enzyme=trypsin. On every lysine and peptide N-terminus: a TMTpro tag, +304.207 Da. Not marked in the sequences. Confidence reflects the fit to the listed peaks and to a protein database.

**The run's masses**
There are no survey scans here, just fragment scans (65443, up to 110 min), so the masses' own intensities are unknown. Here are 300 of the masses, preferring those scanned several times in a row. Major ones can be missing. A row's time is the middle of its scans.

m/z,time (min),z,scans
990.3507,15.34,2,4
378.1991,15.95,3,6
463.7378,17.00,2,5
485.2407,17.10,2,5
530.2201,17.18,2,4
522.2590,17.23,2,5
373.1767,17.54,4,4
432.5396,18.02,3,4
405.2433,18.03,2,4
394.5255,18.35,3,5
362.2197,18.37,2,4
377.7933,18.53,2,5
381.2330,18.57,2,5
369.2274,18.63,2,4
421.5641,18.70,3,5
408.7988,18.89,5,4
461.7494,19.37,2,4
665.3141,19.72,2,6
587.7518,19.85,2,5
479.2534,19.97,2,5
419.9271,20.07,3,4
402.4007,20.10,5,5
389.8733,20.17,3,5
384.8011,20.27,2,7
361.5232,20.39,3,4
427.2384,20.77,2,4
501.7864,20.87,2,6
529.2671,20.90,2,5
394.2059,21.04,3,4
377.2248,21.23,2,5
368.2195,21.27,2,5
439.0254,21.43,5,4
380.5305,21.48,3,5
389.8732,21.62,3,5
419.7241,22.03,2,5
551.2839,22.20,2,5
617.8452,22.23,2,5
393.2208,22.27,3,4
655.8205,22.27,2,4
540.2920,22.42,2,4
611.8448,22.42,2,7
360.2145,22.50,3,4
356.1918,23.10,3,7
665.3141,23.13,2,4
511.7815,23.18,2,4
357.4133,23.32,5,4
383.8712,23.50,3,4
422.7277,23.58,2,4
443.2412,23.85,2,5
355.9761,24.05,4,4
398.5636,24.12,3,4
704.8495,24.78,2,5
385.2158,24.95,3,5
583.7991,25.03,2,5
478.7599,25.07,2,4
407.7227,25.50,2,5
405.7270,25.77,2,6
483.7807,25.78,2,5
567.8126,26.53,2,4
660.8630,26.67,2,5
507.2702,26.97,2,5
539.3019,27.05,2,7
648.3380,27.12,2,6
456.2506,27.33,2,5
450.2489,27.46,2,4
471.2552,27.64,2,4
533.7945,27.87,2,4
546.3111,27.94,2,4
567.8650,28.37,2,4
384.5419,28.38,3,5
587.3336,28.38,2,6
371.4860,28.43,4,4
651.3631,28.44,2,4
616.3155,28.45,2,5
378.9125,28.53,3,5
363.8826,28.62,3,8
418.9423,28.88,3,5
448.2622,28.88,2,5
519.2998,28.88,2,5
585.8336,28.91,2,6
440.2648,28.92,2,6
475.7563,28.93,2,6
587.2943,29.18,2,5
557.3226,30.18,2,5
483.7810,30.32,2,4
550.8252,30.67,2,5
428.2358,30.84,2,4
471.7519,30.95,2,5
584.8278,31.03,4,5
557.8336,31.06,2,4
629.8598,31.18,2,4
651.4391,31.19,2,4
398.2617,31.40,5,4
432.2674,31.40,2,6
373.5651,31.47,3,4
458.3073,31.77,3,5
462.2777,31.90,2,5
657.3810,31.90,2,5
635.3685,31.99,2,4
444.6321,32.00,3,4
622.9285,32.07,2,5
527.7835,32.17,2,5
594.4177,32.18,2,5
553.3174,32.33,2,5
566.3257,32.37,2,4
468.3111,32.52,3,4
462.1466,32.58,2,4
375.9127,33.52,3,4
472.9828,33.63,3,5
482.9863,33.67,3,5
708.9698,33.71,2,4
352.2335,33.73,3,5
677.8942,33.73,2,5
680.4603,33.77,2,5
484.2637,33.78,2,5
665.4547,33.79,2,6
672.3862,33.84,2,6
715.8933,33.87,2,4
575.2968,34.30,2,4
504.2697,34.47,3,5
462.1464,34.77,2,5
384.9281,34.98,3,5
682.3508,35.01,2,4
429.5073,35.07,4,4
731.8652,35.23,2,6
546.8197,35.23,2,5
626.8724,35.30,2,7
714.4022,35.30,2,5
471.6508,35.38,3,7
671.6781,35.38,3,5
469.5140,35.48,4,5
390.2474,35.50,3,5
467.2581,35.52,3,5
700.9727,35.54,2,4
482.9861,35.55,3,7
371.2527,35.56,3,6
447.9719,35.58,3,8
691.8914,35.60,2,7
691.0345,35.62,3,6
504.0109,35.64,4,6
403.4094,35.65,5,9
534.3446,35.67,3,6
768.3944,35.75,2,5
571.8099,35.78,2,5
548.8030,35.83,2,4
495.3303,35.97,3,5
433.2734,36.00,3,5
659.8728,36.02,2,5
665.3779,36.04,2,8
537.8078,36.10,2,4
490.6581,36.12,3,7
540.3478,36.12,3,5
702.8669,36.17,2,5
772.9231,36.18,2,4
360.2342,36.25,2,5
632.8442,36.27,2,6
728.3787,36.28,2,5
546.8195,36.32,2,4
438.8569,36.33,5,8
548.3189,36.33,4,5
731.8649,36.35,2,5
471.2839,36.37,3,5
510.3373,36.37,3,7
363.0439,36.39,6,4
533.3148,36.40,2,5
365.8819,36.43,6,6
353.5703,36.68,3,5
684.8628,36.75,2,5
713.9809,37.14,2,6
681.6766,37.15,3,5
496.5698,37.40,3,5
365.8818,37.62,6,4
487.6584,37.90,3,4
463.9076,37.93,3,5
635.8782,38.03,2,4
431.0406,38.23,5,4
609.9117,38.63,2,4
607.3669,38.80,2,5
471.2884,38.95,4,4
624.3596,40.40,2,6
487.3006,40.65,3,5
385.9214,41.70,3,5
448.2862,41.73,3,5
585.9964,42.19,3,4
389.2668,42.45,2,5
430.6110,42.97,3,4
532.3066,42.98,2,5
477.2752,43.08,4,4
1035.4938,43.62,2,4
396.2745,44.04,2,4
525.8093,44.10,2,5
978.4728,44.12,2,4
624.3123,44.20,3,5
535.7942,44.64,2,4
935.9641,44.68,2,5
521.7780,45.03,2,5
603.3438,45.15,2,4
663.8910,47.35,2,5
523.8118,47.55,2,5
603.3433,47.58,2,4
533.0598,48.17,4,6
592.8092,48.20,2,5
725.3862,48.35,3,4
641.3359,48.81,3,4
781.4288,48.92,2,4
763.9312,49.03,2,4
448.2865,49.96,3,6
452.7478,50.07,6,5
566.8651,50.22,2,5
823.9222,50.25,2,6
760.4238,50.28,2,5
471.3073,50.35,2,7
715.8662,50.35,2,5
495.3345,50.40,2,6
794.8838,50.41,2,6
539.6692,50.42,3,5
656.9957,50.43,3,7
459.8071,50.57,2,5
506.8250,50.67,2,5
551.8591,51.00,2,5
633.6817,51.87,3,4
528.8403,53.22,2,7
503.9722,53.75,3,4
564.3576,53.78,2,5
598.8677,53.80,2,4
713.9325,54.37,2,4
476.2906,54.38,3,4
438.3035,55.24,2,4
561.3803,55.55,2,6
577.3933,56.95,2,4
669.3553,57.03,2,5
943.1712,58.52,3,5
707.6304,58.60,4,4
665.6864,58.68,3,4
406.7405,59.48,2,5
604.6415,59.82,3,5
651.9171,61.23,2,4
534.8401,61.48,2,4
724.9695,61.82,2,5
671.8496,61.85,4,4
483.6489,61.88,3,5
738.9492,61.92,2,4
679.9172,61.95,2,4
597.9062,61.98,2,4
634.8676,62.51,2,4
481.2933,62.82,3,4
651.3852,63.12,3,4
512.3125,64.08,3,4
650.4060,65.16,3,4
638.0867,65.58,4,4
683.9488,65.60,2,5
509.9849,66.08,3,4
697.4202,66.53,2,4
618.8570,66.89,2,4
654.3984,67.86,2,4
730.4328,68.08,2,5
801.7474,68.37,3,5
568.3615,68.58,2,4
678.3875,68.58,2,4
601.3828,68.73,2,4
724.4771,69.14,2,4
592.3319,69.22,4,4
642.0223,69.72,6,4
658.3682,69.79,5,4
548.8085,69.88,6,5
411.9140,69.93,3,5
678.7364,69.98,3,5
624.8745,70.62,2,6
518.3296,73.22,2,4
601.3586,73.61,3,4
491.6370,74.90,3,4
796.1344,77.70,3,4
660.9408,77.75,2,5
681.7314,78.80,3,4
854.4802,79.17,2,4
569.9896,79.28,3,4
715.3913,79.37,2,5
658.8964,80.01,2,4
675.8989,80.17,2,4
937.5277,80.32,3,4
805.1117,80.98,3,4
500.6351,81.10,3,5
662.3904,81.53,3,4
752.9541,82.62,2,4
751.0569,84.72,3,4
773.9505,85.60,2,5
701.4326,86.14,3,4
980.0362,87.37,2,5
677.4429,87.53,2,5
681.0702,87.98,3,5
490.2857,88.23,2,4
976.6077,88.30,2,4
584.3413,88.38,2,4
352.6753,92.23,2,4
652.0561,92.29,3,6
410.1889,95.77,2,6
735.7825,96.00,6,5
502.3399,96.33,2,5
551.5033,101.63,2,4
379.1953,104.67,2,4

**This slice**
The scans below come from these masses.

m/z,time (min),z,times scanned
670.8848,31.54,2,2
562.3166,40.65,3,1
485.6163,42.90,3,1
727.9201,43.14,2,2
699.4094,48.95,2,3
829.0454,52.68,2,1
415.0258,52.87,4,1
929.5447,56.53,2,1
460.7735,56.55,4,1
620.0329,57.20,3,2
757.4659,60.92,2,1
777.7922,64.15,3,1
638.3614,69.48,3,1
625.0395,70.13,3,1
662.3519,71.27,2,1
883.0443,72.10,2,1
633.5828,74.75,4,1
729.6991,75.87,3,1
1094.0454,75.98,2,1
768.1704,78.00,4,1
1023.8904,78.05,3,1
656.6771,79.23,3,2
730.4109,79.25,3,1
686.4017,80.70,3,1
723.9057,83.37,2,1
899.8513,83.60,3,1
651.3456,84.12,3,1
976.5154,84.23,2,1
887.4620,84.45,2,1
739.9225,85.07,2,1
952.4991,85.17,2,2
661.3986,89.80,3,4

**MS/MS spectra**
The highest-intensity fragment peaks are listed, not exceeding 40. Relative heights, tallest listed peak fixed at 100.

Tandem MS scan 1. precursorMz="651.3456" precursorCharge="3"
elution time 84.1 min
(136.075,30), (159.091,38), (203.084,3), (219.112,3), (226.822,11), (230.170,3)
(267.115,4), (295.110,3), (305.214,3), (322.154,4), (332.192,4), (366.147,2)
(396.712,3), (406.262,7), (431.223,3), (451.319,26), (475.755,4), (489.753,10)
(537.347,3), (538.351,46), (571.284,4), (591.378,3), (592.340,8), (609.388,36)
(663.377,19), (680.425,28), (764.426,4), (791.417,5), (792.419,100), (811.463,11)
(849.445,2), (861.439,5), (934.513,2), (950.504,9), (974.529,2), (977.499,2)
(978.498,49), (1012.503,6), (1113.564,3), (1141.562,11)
What it could be:
1. TWAEWYMAASK: almost certain
Peak labels: immonium Y 136.075; immonium W 159.091; int MA 203.084; int YM-CO 267.115; int YM 295.110; whole tag 305.214; int YMA 366.147; b1 406.262; y1 451.319; y2 538.351; y3-H2O 591.378; b2 592.340; y3 609.388; b3 663.377; y4 680.425; a4 764.426; b4 792.419; y5 811.463; a5 950.504; y6 974.529; b5 978.498; a6 1113.564; b6 1141.562

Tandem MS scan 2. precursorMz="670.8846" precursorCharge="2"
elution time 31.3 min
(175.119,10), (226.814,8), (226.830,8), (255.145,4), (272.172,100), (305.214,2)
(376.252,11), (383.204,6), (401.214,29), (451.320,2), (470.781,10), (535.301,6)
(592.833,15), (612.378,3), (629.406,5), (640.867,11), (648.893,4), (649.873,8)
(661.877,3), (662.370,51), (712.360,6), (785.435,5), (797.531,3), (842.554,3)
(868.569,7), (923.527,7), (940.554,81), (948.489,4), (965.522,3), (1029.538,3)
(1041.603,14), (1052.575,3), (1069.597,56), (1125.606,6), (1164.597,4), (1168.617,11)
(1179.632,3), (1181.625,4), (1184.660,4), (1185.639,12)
What it could be:
1. APRPVDEPR: almost certain
Peak labels: y1 175.119; y2-NH3 255.145; y2 272.172; whole tag 305.214; b1 376.252; y3-H2O 383.204; y3 401.214; b6++ 470.781; b7++ 535.301; b3-NH3 612.378; b3 629.406; p-H2O++ 661.877; p-NH3++ 662.370; y6 712.360; b6-NH3 923.527; b6 940.554; y8-NH3 948.489; y8 965.522; a7 1041.603; b7-NH3 1052.575; b7 1069.597

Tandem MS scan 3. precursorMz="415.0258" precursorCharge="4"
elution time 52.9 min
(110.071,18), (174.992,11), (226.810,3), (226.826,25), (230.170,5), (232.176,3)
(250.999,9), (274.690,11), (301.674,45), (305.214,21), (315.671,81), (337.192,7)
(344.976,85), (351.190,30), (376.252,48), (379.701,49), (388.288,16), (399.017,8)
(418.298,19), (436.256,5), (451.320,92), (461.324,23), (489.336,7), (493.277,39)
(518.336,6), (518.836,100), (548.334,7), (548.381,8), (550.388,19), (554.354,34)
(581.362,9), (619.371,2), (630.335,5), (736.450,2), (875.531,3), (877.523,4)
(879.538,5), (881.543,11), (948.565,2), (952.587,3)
What it could be:
1. ALKDAVK: highly likely
2. ALKGEVK: less likely
The evidence is split between these peptides.
Peak labels under the best match: whole tag 305.214; b1 376.252; y1 451.320; b3++ 461.324; b2 489.336; b4++ 518.836; y2 550.388; b5++ 554.354; int KDA 619.371; y4 736.450

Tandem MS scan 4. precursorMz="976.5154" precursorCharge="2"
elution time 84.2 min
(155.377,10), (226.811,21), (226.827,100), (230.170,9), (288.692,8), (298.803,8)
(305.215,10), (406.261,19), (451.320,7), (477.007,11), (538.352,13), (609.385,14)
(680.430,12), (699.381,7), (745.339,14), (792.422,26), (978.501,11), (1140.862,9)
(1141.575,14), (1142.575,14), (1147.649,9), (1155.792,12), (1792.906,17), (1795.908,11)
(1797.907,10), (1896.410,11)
The same neutral mass as scan 1, at another charge and at about the same time. Shared peaks include scan 1's b1, b4, b5, b6, y1, y2, y3 and y4.
What it could be:
1. TWAEWYMAASK: almost certain
Peak labels: whole tag 305.215; b1 406.261; y1 451.320; y2 538.352; y3 609.385; y4 680.430; b4 792.422; b5 978.501; b6 1141.575; b6 iso1 1142.575

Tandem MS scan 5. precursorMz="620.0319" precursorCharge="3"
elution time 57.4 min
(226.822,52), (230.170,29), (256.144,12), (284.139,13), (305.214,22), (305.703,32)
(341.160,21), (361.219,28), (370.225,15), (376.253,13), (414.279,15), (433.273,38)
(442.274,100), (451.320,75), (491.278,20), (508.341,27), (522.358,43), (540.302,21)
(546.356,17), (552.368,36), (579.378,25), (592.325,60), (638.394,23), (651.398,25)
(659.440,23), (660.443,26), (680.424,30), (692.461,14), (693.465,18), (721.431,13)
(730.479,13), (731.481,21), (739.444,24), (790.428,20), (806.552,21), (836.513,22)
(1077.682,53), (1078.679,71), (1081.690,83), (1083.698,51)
What it could be:
1. HPVTPWGVQTK: almost certain
Peak labels: whole tag 305.214; int PWG 341.160; b4-H2O++ 361.219; b4++ 370.225; a1 414.279; b1 442.274; y1 451.320; b7++ 540.302; y2 552.368; b3 638.394; y3 680.424; b4-H2O 721.431; b4 739.444; y5 836.513

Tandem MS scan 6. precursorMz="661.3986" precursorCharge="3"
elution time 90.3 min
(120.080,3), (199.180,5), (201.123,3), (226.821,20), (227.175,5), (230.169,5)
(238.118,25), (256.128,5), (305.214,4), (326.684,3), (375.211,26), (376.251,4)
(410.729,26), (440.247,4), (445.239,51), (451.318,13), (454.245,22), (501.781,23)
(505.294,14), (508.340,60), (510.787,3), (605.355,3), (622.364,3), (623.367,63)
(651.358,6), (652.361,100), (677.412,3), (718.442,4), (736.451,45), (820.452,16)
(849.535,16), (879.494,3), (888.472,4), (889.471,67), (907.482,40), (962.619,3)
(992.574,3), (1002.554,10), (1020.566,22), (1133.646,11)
What it could be:
1. AEFPASLLILN(+0.98)GK: almost certain
Peak labels: immonium F 120.080; int LL-CO 199.180; int SL 201.123; int LL 227.175; int PAS-H2O 238.118; int PAS 256.128; whole tag 305.214; b1 376.251; y1 451.318; b2 505.294; y2 508.340; y3-H2O 605.355; y3 623.367; b3 652.361; y4-H2O 718.442; y4 736.451; b5 820.452; y5 849.535; b6-H2O 889.471; b6 907.482; y6 962.619; a7 992.574; b7-H2O 1002.554; b7 1020.566; b8 1133.646

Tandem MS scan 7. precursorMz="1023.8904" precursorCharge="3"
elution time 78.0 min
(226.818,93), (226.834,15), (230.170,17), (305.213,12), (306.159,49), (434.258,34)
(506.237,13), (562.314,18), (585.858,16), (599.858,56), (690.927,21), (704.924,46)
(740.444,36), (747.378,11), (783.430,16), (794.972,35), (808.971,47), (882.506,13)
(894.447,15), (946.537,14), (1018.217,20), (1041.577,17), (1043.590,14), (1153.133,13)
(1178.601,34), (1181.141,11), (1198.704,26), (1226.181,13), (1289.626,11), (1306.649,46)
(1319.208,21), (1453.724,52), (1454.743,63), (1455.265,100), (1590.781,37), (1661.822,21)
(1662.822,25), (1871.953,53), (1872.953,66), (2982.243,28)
What it could be:
1. EQFGKPIAHFQGVQFQLAEMR: almost certain
Peak labels: whole tag 305.213; y2 306.159; b1 434.258; y4 506.237; b2 562.314; b5++ 599.858; b7++ 704.924; b8++ 740.444; y6 747.378; b9++ 808.971; b10++ 882.506; y7 894.447; b11++ 946.537; p-NH3+++ 1018.217; b15-H2O++ 1153.133; y10 1178.601; y18++ 1181.141; b5 1198.704; b16++ 1226.181; y11-NH3 1289.626; y11 1306.649; y12 1453.724; y13 1590.781; y14 1661.822; y14 iso1 1662.822; y16 1871.953; y16 iso1 1872.953

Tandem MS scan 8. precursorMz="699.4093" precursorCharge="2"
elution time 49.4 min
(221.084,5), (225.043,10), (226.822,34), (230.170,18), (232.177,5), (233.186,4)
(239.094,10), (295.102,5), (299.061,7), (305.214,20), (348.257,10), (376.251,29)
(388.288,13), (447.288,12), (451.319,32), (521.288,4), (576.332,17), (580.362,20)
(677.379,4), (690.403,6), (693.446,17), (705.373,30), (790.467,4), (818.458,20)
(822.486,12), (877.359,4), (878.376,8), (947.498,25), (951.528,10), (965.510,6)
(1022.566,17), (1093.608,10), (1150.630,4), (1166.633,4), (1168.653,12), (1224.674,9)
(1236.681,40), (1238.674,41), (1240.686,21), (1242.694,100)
What it could be:
1. AAEELEK: almost certain
Peak labels: whole tag 305.214; a1 348.257; b1 376.251; b2 447.288; y1 451.319; b3 576.332; y2 580.362; a4 677.379; p-H2O++ 690.403; y3 693.446; b4 705.373; a5 790.467; b5 818.458; y4 822.486; b6 947.498; y5 951.528; y6 1022.566

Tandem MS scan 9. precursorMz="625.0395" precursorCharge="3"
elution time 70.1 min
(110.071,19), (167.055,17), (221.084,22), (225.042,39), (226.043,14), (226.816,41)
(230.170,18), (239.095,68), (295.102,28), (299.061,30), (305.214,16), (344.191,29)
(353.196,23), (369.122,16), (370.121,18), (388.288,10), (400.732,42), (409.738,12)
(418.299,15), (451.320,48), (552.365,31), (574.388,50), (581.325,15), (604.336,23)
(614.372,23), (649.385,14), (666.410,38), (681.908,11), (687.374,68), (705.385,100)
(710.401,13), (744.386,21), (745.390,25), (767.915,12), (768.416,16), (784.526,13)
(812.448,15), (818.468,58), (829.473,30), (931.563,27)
What it could be:
1. GNGATILLYNTK: almost certain
Peak labels: whole tag 305.214; y1 451.320; y2 552.365; b4 604.336; y3-NH3 649.385; y3 666.410; b5-H2O 687.374; b5 705.385; y4-NH3 812.448; b6 818.468; y4 829.473

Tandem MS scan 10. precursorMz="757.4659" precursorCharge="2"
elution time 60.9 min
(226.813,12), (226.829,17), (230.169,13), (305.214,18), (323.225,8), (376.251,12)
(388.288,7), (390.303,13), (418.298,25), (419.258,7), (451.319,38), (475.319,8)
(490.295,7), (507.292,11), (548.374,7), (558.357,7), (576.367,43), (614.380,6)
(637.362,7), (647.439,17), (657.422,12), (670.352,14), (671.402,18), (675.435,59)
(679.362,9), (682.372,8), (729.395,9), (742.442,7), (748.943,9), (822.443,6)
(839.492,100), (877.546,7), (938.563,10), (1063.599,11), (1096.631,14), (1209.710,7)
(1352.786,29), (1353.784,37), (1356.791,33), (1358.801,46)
What it could be:
1. LGTVPAGYK: almost certain
Peak labels: whole tag 305.214; a1 390.303; b1 418.298; y1 451.319; b2 475.319; a3 548.374; b3-H2O 558.357; b3 576.367; y2 614.380; a4 647.439; b4-H2O 657.422; y3 671.402; b4 675.435; y4 742.442; y5 839.492; y6 938.563; b8 1063.599; y8 1096.631

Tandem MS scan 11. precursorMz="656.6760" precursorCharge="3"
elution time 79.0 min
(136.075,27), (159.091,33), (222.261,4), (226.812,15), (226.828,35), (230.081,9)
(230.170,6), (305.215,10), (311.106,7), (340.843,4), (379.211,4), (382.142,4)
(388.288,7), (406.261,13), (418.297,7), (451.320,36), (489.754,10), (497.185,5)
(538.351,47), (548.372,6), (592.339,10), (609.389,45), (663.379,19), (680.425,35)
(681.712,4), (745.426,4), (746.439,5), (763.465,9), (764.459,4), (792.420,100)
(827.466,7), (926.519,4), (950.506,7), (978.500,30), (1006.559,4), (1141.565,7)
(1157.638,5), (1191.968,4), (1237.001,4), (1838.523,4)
Relative to scan 4, the neutral mass is about 15.99 Da heavier. Recurring here: that scan's b1, b4, b5, b6, y1, y2, y3 and y4.
What it could be:
1. TWAEWYM(+15.99)AASK: almost certain
Peak labels: immonium Y 136.075; immonium W 159.091; whole tag 305.215; int YM(+15.99) 311.106; int YM(+15.99)A 382.142; b1 406.261; y1 451.320; int WYM(+15.99) 497.185; y2 538.351; b2 592.339; y3 609.389; b3 663.379; y4 680.425; y5-CH4SO 763.465; b4 792.420; y5 827.466; y6-CH4SO 926.519; a5 950.506; b5 978.500; b6 1141.565

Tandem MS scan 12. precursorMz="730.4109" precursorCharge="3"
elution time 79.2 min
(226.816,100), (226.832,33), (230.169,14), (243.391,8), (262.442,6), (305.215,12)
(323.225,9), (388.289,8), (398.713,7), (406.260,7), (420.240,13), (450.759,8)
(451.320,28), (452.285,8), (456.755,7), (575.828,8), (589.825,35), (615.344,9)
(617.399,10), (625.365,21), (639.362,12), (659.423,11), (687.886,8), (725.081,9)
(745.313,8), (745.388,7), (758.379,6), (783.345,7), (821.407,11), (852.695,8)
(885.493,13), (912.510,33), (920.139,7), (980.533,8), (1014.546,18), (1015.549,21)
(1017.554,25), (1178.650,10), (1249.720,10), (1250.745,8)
What it could be:
1. DFRDLLNVPSNYK: highly likely
Peak labels: whole tag 305.215; b1 420.240; y1 451.320; y5++ 456.755; b7++ 589.825; b8++ 639.362; b9++ 687.886; b4-NH3 821.407; y12++ 885.493; y5 912.510; b7 1178.650

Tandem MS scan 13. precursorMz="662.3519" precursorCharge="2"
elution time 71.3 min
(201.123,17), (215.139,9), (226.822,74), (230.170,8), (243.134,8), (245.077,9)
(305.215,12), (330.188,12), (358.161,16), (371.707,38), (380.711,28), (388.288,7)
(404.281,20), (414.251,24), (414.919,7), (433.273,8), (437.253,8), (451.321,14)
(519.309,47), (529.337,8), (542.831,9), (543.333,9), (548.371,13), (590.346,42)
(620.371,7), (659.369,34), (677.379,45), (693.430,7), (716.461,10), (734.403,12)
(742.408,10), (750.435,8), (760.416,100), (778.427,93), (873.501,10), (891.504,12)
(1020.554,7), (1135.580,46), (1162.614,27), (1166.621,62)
What it could be:
1. VDASTLEDLG: almost certain
Peak labels: int TL 215.139; int LE 243.134; int ED 245.077; whole tag 305.215; int LED 358.161; b1 404.281; b2 519.309; b3 590.346; b4-H2O 659.369; b4 677.379; a5 750.435; b5-H2O 760.416; b5 778.427; b6-H2O 873.501; b6 891.504; b7 1020.554; b8 1135.580

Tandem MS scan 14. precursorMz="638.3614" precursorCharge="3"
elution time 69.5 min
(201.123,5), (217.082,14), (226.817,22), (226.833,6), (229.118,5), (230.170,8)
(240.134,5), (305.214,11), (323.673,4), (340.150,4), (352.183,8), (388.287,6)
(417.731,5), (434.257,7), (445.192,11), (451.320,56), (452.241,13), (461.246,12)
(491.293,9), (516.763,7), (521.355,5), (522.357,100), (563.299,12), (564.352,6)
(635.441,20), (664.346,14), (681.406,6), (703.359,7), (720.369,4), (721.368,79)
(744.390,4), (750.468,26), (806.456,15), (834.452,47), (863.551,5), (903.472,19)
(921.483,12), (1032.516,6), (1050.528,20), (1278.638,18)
What it could be:
1. EETGISELDIAK: almost certain
Peak labels: int IS 201.123; int SE 217.082; int LD 229.118; whole tag 305.214; b1 434.257; int SELD 445.192; y1 451.320; y2 522.357; b2 563.299; y3 635.441; b3 664.346; b4-H2O 703.359; b4 721.368; y4 750.468; a5 806.456; b5 834.452; y5 863.551; b6-H2O 903.472; b6 921.483; b7-H2O 1032.516; b7 1050.528; b9 1278.638

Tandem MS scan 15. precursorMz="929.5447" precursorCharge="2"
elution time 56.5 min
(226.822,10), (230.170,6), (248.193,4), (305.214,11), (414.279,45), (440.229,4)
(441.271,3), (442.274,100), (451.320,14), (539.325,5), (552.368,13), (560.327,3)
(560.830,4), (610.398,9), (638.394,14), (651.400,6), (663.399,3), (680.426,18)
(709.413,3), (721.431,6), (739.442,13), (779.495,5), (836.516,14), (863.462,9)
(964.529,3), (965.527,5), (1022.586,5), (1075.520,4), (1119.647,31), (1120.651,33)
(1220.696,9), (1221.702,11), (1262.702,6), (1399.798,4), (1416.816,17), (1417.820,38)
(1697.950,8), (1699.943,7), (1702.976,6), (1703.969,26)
The same neutral mass as scan 5, at another charge. Recurring here: that scan's b1, b3, b4, y1, y2, y3 and y5.
What it could be:
1. HPVTPWGVQTK: almost certain
Peak labels: whole tag 305.214; a1 414.279; int PWGV 440.229; b1 442.274; y1 451.320; b2 539.325; y2 552.368; y7++ 560.327; y7++ iso1 560.830; a3 610.398; b3 638.394; y3-NH3 663.399; y3 680.426; b4-H2O 721.431; b4 739.442; y4 779.495; y5 836.516; y7 1119.647; y7 iso1 1120.651; y8 1220.696; y8 iso1 1221.702; y10-NH3 1399.798; y10 1416.816

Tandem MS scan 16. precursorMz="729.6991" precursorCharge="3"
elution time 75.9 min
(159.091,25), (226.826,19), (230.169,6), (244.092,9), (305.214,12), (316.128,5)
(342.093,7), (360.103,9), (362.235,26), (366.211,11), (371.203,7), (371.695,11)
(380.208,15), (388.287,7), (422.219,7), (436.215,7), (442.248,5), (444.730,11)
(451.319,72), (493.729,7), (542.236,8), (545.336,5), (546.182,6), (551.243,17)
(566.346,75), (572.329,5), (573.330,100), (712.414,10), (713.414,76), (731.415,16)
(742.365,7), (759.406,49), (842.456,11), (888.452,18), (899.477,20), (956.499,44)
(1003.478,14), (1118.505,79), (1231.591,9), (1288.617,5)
What it could be:
1. GPNWEDDLGGEFDK: almost certain
Peak labels: immonium W 159.091; int GGE 244.092; whole tag 305.214; int WE 316.128; int EDD-H2O 342.093; int EDD 360.103; b1 362.235; y1 451.319; a3 545.336; int WEDD 546.182; y2 566.346; b3 573.330; y3 713.414; a4 731.415; b4 759.406; y4 842.456; b5 888.452; y5 899.477; y6 956.499; b6 1003.478; b7 1118.505; b8 1231.591; b9 1288.617

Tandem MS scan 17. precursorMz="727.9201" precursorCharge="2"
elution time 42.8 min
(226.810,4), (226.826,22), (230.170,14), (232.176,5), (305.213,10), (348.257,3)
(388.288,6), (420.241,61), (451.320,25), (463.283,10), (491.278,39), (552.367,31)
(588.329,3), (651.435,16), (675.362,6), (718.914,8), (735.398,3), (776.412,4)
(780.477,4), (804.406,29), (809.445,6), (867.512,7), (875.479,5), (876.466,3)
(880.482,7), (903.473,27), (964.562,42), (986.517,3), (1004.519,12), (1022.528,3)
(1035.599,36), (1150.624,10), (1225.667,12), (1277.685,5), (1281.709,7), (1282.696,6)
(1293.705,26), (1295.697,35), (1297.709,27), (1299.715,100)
What it could be:
1. DAPSEVTK: almost certain
Peak labels: whole tag 305.213; b1 420.241; y1 451.320; a2 463.283; b2 491.278; y2 552.367; b3 588.329; y3 651.435; b4 675.362; p-H2O++ 718.914; a5 776.412; y4 780.477; b5 804.406; y5 867.512; a6 875.479; b6 903.473; y6 964.562; b7-H2O 986.517; b7 1004.519; y7 1035.599

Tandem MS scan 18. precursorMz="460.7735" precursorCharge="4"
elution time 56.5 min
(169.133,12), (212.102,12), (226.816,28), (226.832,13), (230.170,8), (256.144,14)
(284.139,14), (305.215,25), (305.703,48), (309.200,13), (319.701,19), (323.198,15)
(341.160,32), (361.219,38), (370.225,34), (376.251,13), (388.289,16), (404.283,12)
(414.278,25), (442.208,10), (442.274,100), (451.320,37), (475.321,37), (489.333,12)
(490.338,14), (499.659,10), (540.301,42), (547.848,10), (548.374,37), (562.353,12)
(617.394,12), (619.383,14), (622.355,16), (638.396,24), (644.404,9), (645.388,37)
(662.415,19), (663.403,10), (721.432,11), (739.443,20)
Against scan 5, the neutral mass is about 18.01 Da lighter. Recurring here: scan 5's b1, b3, b4, b4++, b7++ and y1. Moved by the same mass: that scan's y3 to 662.415.
What it could be:
1. HPVTPWGVQT(-18.01)K: highly likely
Peak labels: int QT(-18.01) 212.102; int PW-CO 256.144; int PW 284.139; whole tag 305.215; b3++ 319.701; y3-NH3++ 323.198; int PWG 341.160; b4-H2O++ 361.219; b4++ 370.225; a1 414.278; int TPWG 442.208; b1 442.274; y1 451.320; b7++ 540.301; b3 638.396; y3-H2O 644.404; y3-NH3 645.388; y3 662.415; b4-H2O 721.432; b4 739.443

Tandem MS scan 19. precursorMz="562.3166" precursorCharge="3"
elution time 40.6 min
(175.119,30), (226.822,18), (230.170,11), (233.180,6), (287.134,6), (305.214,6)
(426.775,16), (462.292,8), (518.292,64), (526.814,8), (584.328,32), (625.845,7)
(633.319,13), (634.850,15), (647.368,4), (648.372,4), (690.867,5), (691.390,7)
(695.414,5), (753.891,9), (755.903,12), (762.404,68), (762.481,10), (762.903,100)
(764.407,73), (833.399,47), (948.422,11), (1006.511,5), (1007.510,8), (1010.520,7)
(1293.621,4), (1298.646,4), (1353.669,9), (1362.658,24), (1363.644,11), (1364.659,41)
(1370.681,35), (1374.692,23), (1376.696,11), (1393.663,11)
What it could be:
1. KDAEDTLER: almost certain
Peak labels: y1 175.119; y2-NH3 287.134; whole tag 305.214; b2++ 426.775; b3++ 462.292; y4 518.292; b4++ 526.814; b5++ 584.328; b6-H2O++ 625.845; y5 633.319; b6++ 634.850; b7++ 691.390; y7 833.399; y8 948.422

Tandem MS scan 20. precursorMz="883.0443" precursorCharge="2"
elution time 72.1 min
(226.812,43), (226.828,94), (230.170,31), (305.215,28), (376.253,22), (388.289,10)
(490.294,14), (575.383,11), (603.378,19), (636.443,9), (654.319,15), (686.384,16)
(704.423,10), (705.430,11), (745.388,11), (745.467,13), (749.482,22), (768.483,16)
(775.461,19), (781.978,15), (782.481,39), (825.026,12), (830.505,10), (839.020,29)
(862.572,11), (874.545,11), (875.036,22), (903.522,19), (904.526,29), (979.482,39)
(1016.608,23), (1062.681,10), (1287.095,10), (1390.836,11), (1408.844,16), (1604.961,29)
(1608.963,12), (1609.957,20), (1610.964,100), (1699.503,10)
What it could be:
1. ANLTAQINKLA: almost certain
Peak labels: whole tag 305.215; b1 376.253; b2 490.294; a3 575.383; b3 603.378; b4 704.423; y4 749.482; b5 775.461; b9++ 781.978; y5 862.572; p-NH3++ 874.545; b6 903.522; b7 1016.608

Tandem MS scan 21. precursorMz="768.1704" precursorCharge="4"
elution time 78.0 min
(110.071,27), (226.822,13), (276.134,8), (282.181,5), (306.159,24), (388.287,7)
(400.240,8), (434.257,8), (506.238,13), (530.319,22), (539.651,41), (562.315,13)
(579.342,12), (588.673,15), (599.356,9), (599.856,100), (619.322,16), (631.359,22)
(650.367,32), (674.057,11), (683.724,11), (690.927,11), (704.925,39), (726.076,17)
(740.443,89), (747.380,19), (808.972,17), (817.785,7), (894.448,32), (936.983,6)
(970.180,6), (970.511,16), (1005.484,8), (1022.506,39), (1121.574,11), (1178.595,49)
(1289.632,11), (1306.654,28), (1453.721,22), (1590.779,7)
The same neutral mass as scan 7, at another charge and at about the same time. Recurring here: scan 7's y2, y4, y6, y7, y10, y11, y12 and y13.
What it could be:
1. EQFGKPIAHFQGVQFQLAEMR: almost certain
Peak labels: immonium H 110.071; int QF 276.134; int PIA 282.181; y2 306.159; b1 434.257; y4 506.238; b9+++ 539.651; b2 562.315; b10+++ 588.673; b5++ 599.856; y5 619.322; b11+++ 631.359; b12+++ 650.367; b7++ 704.925; b14+++ 726.076; b8++ 740.443; y6 747.380; b9++ 808.972; b16+++ 817.785; y7 894.448; y8-NH3 1005.484; y8 1022.506; y9 1121.574; y10 1178.595; y11-NH3 1289.632; y11 1306.654; y12 1453.721; y13 1590.779

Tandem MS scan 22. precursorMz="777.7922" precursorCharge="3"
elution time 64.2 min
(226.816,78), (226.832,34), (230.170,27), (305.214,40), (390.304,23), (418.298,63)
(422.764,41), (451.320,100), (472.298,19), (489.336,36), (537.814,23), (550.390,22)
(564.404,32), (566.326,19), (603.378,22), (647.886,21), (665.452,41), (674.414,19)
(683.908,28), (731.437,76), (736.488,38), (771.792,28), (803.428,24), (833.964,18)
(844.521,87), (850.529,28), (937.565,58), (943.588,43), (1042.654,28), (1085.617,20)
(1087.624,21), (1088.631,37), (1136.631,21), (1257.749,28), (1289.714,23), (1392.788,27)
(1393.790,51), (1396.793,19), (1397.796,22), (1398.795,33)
What it could be:
1. LANAGIVVSAGHSNATLK: almost certain
Peak labels: whole tag 305.214; a1 390.304; b1 418.298; y1 451.320; b2 489.336; y7++ 537.814; y2 564.404; y8++ 566.326; b3 603.378; y3 665.452; b4 674.414; b5 731.437; y4 736.488; p-H2O+++ 771.792; b15++ 833.964; b6 844.521; y5 850.529; y6 937.565; b7 943.588; b8 1042.654; b11 1257.749; y10 1289.714

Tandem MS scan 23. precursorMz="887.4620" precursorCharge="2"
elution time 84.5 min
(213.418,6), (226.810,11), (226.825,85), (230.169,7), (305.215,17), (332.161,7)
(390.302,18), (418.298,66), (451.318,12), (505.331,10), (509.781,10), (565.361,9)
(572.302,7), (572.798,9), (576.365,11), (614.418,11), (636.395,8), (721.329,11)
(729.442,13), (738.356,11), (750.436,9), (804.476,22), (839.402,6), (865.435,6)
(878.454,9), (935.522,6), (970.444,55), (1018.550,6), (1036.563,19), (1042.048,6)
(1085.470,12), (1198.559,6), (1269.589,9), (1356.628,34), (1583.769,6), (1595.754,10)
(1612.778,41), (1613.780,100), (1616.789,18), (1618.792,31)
What it could be:
1. ISAIDMTPFSMTR: almost certain
Peak labels: whole tag 305.215; int PFS 332.161; a1 390.302; b1 418.298; b2 505.331; b3 576.365; y6-NH3 721.329; y6 738.356; b5 804.476; y7 839.402; p-H2O++ 878.454; b6 935.522; y8 970.444; b7-H2O 1018.550; b7 1036.563; y9 1085.470; y10 1198.559; y11 1269.589; y12 1356.628

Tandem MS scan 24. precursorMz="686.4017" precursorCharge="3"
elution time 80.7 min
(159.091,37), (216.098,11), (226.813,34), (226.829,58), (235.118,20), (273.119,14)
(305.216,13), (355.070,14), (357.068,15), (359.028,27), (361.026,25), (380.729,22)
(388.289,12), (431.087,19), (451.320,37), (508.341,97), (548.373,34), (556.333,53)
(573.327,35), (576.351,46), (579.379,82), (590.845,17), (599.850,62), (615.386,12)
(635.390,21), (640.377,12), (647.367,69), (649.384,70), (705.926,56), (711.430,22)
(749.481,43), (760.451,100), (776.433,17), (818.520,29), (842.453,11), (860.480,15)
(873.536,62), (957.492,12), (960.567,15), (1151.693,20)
What it could be:
1. VDQLISQGYGLAGK: almost certain
Peak labels: int SQ 216.098; int SQG 273.119; whole tag 305.216; y1 451.320; y2 508.341; y3 579.379; b3 647.367; y5 749.481; b4 760.451; b5 873.536; b6 960.567

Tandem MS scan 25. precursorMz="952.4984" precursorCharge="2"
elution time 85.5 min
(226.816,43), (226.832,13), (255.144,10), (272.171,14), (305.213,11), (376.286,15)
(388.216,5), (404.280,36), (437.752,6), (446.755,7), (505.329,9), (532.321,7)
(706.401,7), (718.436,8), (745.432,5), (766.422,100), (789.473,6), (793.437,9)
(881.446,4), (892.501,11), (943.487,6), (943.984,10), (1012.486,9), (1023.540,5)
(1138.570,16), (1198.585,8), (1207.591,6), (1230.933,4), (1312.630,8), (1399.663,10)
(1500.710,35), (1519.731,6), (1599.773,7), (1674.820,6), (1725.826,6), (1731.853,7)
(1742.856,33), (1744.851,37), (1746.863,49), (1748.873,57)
What it could be:
1. VTSNSVMN(+0.98)SFFIPR: almost certain
Peak labels: y2-NH3 255.144; y2 272.171; whole tag 305.213; a1 376.286; b1 404.280; b2 505.329; y4 532.321; b4 706.401; y6 766.422; b5 793.437; y7 881.446; b6 892.501; p-H2O++ 943.487; p-NH3++ 943.984; y8 1012.486; b7 1023.540; b8 1138.570; y10 1198.585; b9-H2O 1207.591; y11 1312.630; y12 1399.663; y13 1500.710; b11 1519.731

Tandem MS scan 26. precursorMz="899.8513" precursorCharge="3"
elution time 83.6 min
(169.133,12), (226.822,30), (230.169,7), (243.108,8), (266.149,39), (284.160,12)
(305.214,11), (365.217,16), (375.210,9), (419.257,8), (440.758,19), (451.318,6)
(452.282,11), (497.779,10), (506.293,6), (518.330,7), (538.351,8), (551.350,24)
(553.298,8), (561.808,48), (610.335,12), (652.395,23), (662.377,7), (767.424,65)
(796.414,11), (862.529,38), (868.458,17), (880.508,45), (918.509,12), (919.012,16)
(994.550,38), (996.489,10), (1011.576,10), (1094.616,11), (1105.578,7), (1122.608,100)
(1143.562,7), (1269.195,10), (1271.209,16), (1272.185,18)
What it could be:
1. NVYDAEFFIKPLNSK: almost certain
Peak labels: whole tag 305.214; b1 419.257; y1 451.318; b2 518.330; y2 538.351; y3 652.395; b4 796.414; y5 862.529; b10++ 918.509; b10++ iso1 919.012; b6 996.489; b7 1143.562

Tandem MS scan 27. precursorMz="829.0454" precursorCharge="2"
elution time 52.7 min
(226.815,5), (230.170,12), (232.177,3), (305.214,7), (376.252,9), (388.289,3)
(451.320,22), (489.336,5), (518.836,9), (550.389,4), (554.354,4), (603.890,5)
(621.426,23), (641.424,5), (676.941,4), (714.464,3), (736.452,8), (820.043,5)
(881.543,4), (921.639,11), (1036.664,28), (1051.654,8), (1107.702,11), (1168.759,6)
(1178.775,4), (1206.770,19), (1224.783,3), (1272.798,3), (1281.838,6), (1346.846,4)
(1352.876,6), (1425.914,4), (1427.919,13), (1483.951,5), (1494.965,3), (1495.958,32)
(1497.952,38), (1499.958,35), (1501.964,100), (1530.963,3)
The same neutral mass as scan 3, in a different charge state and at about the same time. Shared peaks include that scan's b1, b2, b4++, b5++, y1, y2 and y4.
What it could be:
1. ALKDAVK: almost certain
Peak labels: whole tag 305.214; b1 376.252; y1 451.320; b2 489.336; b4++ 518.836; y2 550.389; b5++ 554.354; b6++ 603.890; y3 621.426; y6++ 641.424; y4 736.452; p-H2O++ 820.043; b3 921.639; b4 1036.664; b5 1107.702; y5 1168.759; a6 1178.775; b6 1206.770; y6 1281.838

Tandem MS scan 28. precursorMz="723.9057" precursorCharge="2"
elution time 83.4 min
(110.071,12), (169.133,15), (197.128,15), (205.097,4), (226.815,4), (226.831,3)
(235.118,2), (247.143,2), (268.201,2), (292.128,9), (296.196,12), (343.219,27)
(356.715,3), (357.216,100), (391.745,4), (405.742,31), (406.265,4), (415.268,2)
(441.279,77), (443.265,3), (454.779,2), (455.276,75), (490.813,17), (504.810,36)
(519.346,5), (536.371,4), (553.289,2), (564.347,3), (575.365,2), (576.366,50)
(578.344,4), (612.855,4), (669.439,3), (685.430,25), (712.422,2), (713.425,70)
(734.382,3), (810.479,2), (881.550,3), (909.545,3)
What it could be:
1. TLGHPVVFSW: almost certain
Peak labels: immonium H 110.071; int PV-CO 169.133; int PV 197.128; y1 205.097; int HP 235.118; int VF 247.143; y2 292.128; int PVV 296.196; b5++ 405.742; b1 406.265; int PVVF 443.265; b6++ 455.276; b7++ 504.810; b2 519.346; b3 576.366; b8++ 578.344; b9-H2O++ 612.855; a4 685.430; b4 713.425; y6 734.382; b5 810.479; a6 881.550; b6 909.545

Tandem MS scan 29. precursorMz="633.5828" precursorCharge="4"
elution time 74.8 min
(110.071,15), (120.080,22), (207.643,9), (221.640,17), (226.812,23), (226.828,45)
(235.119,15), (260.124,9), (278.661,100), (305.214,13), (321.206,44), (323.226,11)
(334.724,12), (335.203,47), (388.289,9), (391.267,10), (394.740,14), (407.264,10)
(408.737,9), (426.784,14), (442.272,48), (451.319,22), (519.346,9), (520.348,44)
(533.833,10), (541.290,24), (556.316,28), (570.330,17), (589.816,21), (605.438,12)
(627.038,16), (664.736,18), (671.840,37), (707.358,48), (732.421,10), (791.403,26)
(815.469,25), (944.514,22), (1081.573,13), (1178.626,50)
What it could be:
1. HNLFFSATMPHEIQTLANR: highly likely
Peak labels: immonium H 110.071; immonium F 120.080; b1++ 221.640; int PH 235.119; int SAT 260.124; b2++ 278.661; whole tag 305.214; b3++ 335.203; b4++ 408.737; b1 442.272; y9++ 541.290; b2 556.316; y10++ 589.816; y7 815.469; y8 944.514; y9 1081.573; y10 1178.626

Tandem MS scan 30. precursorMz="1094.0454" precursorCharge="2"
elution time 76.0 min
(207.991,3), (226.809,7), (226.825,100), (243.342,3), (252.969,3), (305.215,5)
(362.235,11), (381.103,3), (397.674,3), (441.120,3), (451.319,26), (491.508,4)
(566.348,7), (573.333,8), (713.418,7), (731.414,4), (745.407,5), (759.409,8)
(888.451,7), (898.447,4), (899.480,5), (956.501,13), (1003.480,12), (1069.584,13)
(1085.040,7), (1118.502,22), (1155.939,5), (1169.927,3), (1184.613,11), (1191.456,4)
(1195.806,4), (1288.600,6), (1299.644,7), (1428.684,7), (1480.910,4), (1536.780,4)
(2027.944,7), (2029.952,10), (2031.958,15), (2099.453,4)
The same neutral mass as scan 16, in a different charge state and at about the same time. Recurring here: scan 16's b6, b7, b9, y1, y2, y3, y5 and y6.
What it could be:
1. GPNWEDDLGGEFDK: almost certain
Peak labels: whole tag 305.215; b1 362.235; y1 451.319; y2 566.348; b3 573.333; y3 713.418; a4 731.414; b4 759.409; b5 888.451; y5 899.480; y6 956.501; b6 1003.480; y7 1069.584; p-H2O++ 1085.040; b7 1118.502; y8 1184.613; b9 1288.600; y9 1299.644; y10 1428.684

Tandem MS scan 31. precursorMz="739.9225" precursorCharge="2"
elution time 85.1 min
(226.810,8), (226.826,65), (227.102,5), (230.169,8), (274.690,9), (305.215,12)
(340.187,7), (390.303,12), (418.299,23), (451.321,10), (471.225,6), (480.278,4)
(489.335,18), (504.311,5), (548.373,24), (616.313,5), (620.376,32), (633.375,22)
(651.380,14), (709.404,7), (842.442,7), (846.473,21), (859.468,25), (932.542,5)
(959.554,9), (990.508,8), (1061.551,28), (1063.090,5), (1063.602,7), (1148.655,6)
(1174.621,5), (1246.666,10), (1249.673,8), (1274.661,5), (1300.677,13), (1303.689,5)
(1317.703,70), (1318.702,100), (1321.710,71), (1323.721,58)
What it could be:
1. IAMPELMTLR: almost certain
Peak labels: whole tag 305.215; int PEL 340.187; a1 390.303; b1 418.299; int MPEL 471.225; b2 489.335; b3 620.376; y5 633.375; y7-NH3 842.442; b5 846.473; y7 859.468; b6 959.554; y8 990.508; y9 1061.551

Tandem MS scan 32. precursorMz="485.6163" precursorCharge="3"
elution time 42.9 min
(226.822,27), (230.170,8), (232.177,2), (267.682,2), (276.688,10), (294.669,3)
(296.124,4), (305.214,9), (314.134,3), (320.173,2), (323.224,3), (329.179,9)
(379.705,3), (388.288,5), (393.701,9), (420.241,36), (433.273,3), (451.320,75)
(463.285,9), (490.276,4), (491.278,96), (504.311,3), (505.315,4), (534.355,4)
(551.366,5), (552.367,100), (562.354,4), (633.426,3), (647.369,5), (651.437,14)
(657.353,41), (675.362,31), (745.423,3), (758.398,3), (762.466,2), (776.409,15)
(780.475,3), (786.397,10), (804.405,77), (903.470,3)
The same neutral mass as scan 17, at another charge and at about the same time. The peaks in common include that scan's b2, b4, b5, b6, y1, y2, y3 and y4.
What it could be:
1. DAPSEVTK: almost certain
Peak labels: y2-H2O++ 267.682; y2++ 276.688; int PSE-H2O 296.124; whole tag 305.214; int PSE 314.134; b1 420.241; y1 451.320; a2 463.285; b2 491.278; y2-H2O 534.355; y2 552.367; y3-H2O 633.426; a4 647.369; y3 651.437; b4-H2O 657.353; b4 675.362; y4-H2O 762.466; a5 776.409; y4 780.475; b5-H2O 786.397; b5 804.405; b6 903.470

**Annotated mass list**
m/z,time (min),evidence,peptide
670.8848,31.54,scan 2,APRPVDEPR
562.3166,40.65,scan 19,KDAEDTLER
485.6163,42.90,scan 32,DAPSEVTK
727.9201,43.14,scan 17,DAPSEVTK
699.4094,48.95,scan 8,AAEELEK
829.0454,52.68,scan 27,ALKDAVK
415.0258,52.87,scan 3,ALKDAVK
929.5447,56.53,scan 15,HPVTPWGVQTK
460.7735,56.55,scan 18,HPVTPWGVQT(-18.01)K
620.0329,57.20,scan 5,HPVTPWGVQTK
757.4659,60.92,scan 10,LGTVPAGYK
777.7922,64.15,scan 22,LANAGIVVSAGHSNATLK
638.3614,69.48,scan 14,EETGISELDIAK
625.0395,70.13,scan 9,GNGATILLYNTK
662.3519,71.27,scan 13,VDASTLEDLG
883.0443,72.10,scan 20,ANLTAQINKLA
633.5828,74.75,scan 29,HNLFFSATMPHEIQTLANR
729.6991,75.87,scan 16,GPNWEDDLGGEFDK
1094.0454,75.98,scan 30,GPNWEDDLGGEFDK
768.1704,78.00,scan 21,EQFGKPIAHFQGVQFQLAEMR
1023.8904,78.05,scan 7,EQFGKPIAHFQGVQFQLAEMR
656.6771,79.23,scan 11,TWAEWYM(+15.99)AASK
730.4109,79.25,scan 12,DFRDLLNVPSNYK
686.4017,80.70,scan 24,VDQLISQGYGLAGK
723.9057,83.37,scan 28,TLGHPVVFSW
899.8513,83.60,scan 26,NVYDAEFFIKPLNSK
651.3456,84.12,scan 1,TWAEWYMAASK
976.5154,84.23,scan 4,TWAEWYMAASK
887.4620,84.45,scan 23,ISAIDMTPFSMTR
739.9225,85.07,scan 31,IAMPELMTLR
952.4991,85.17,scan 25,VTSNSVMN(+0.98)SFFIPR
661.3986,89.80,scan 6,AEFPASLLILN(+0.98)GK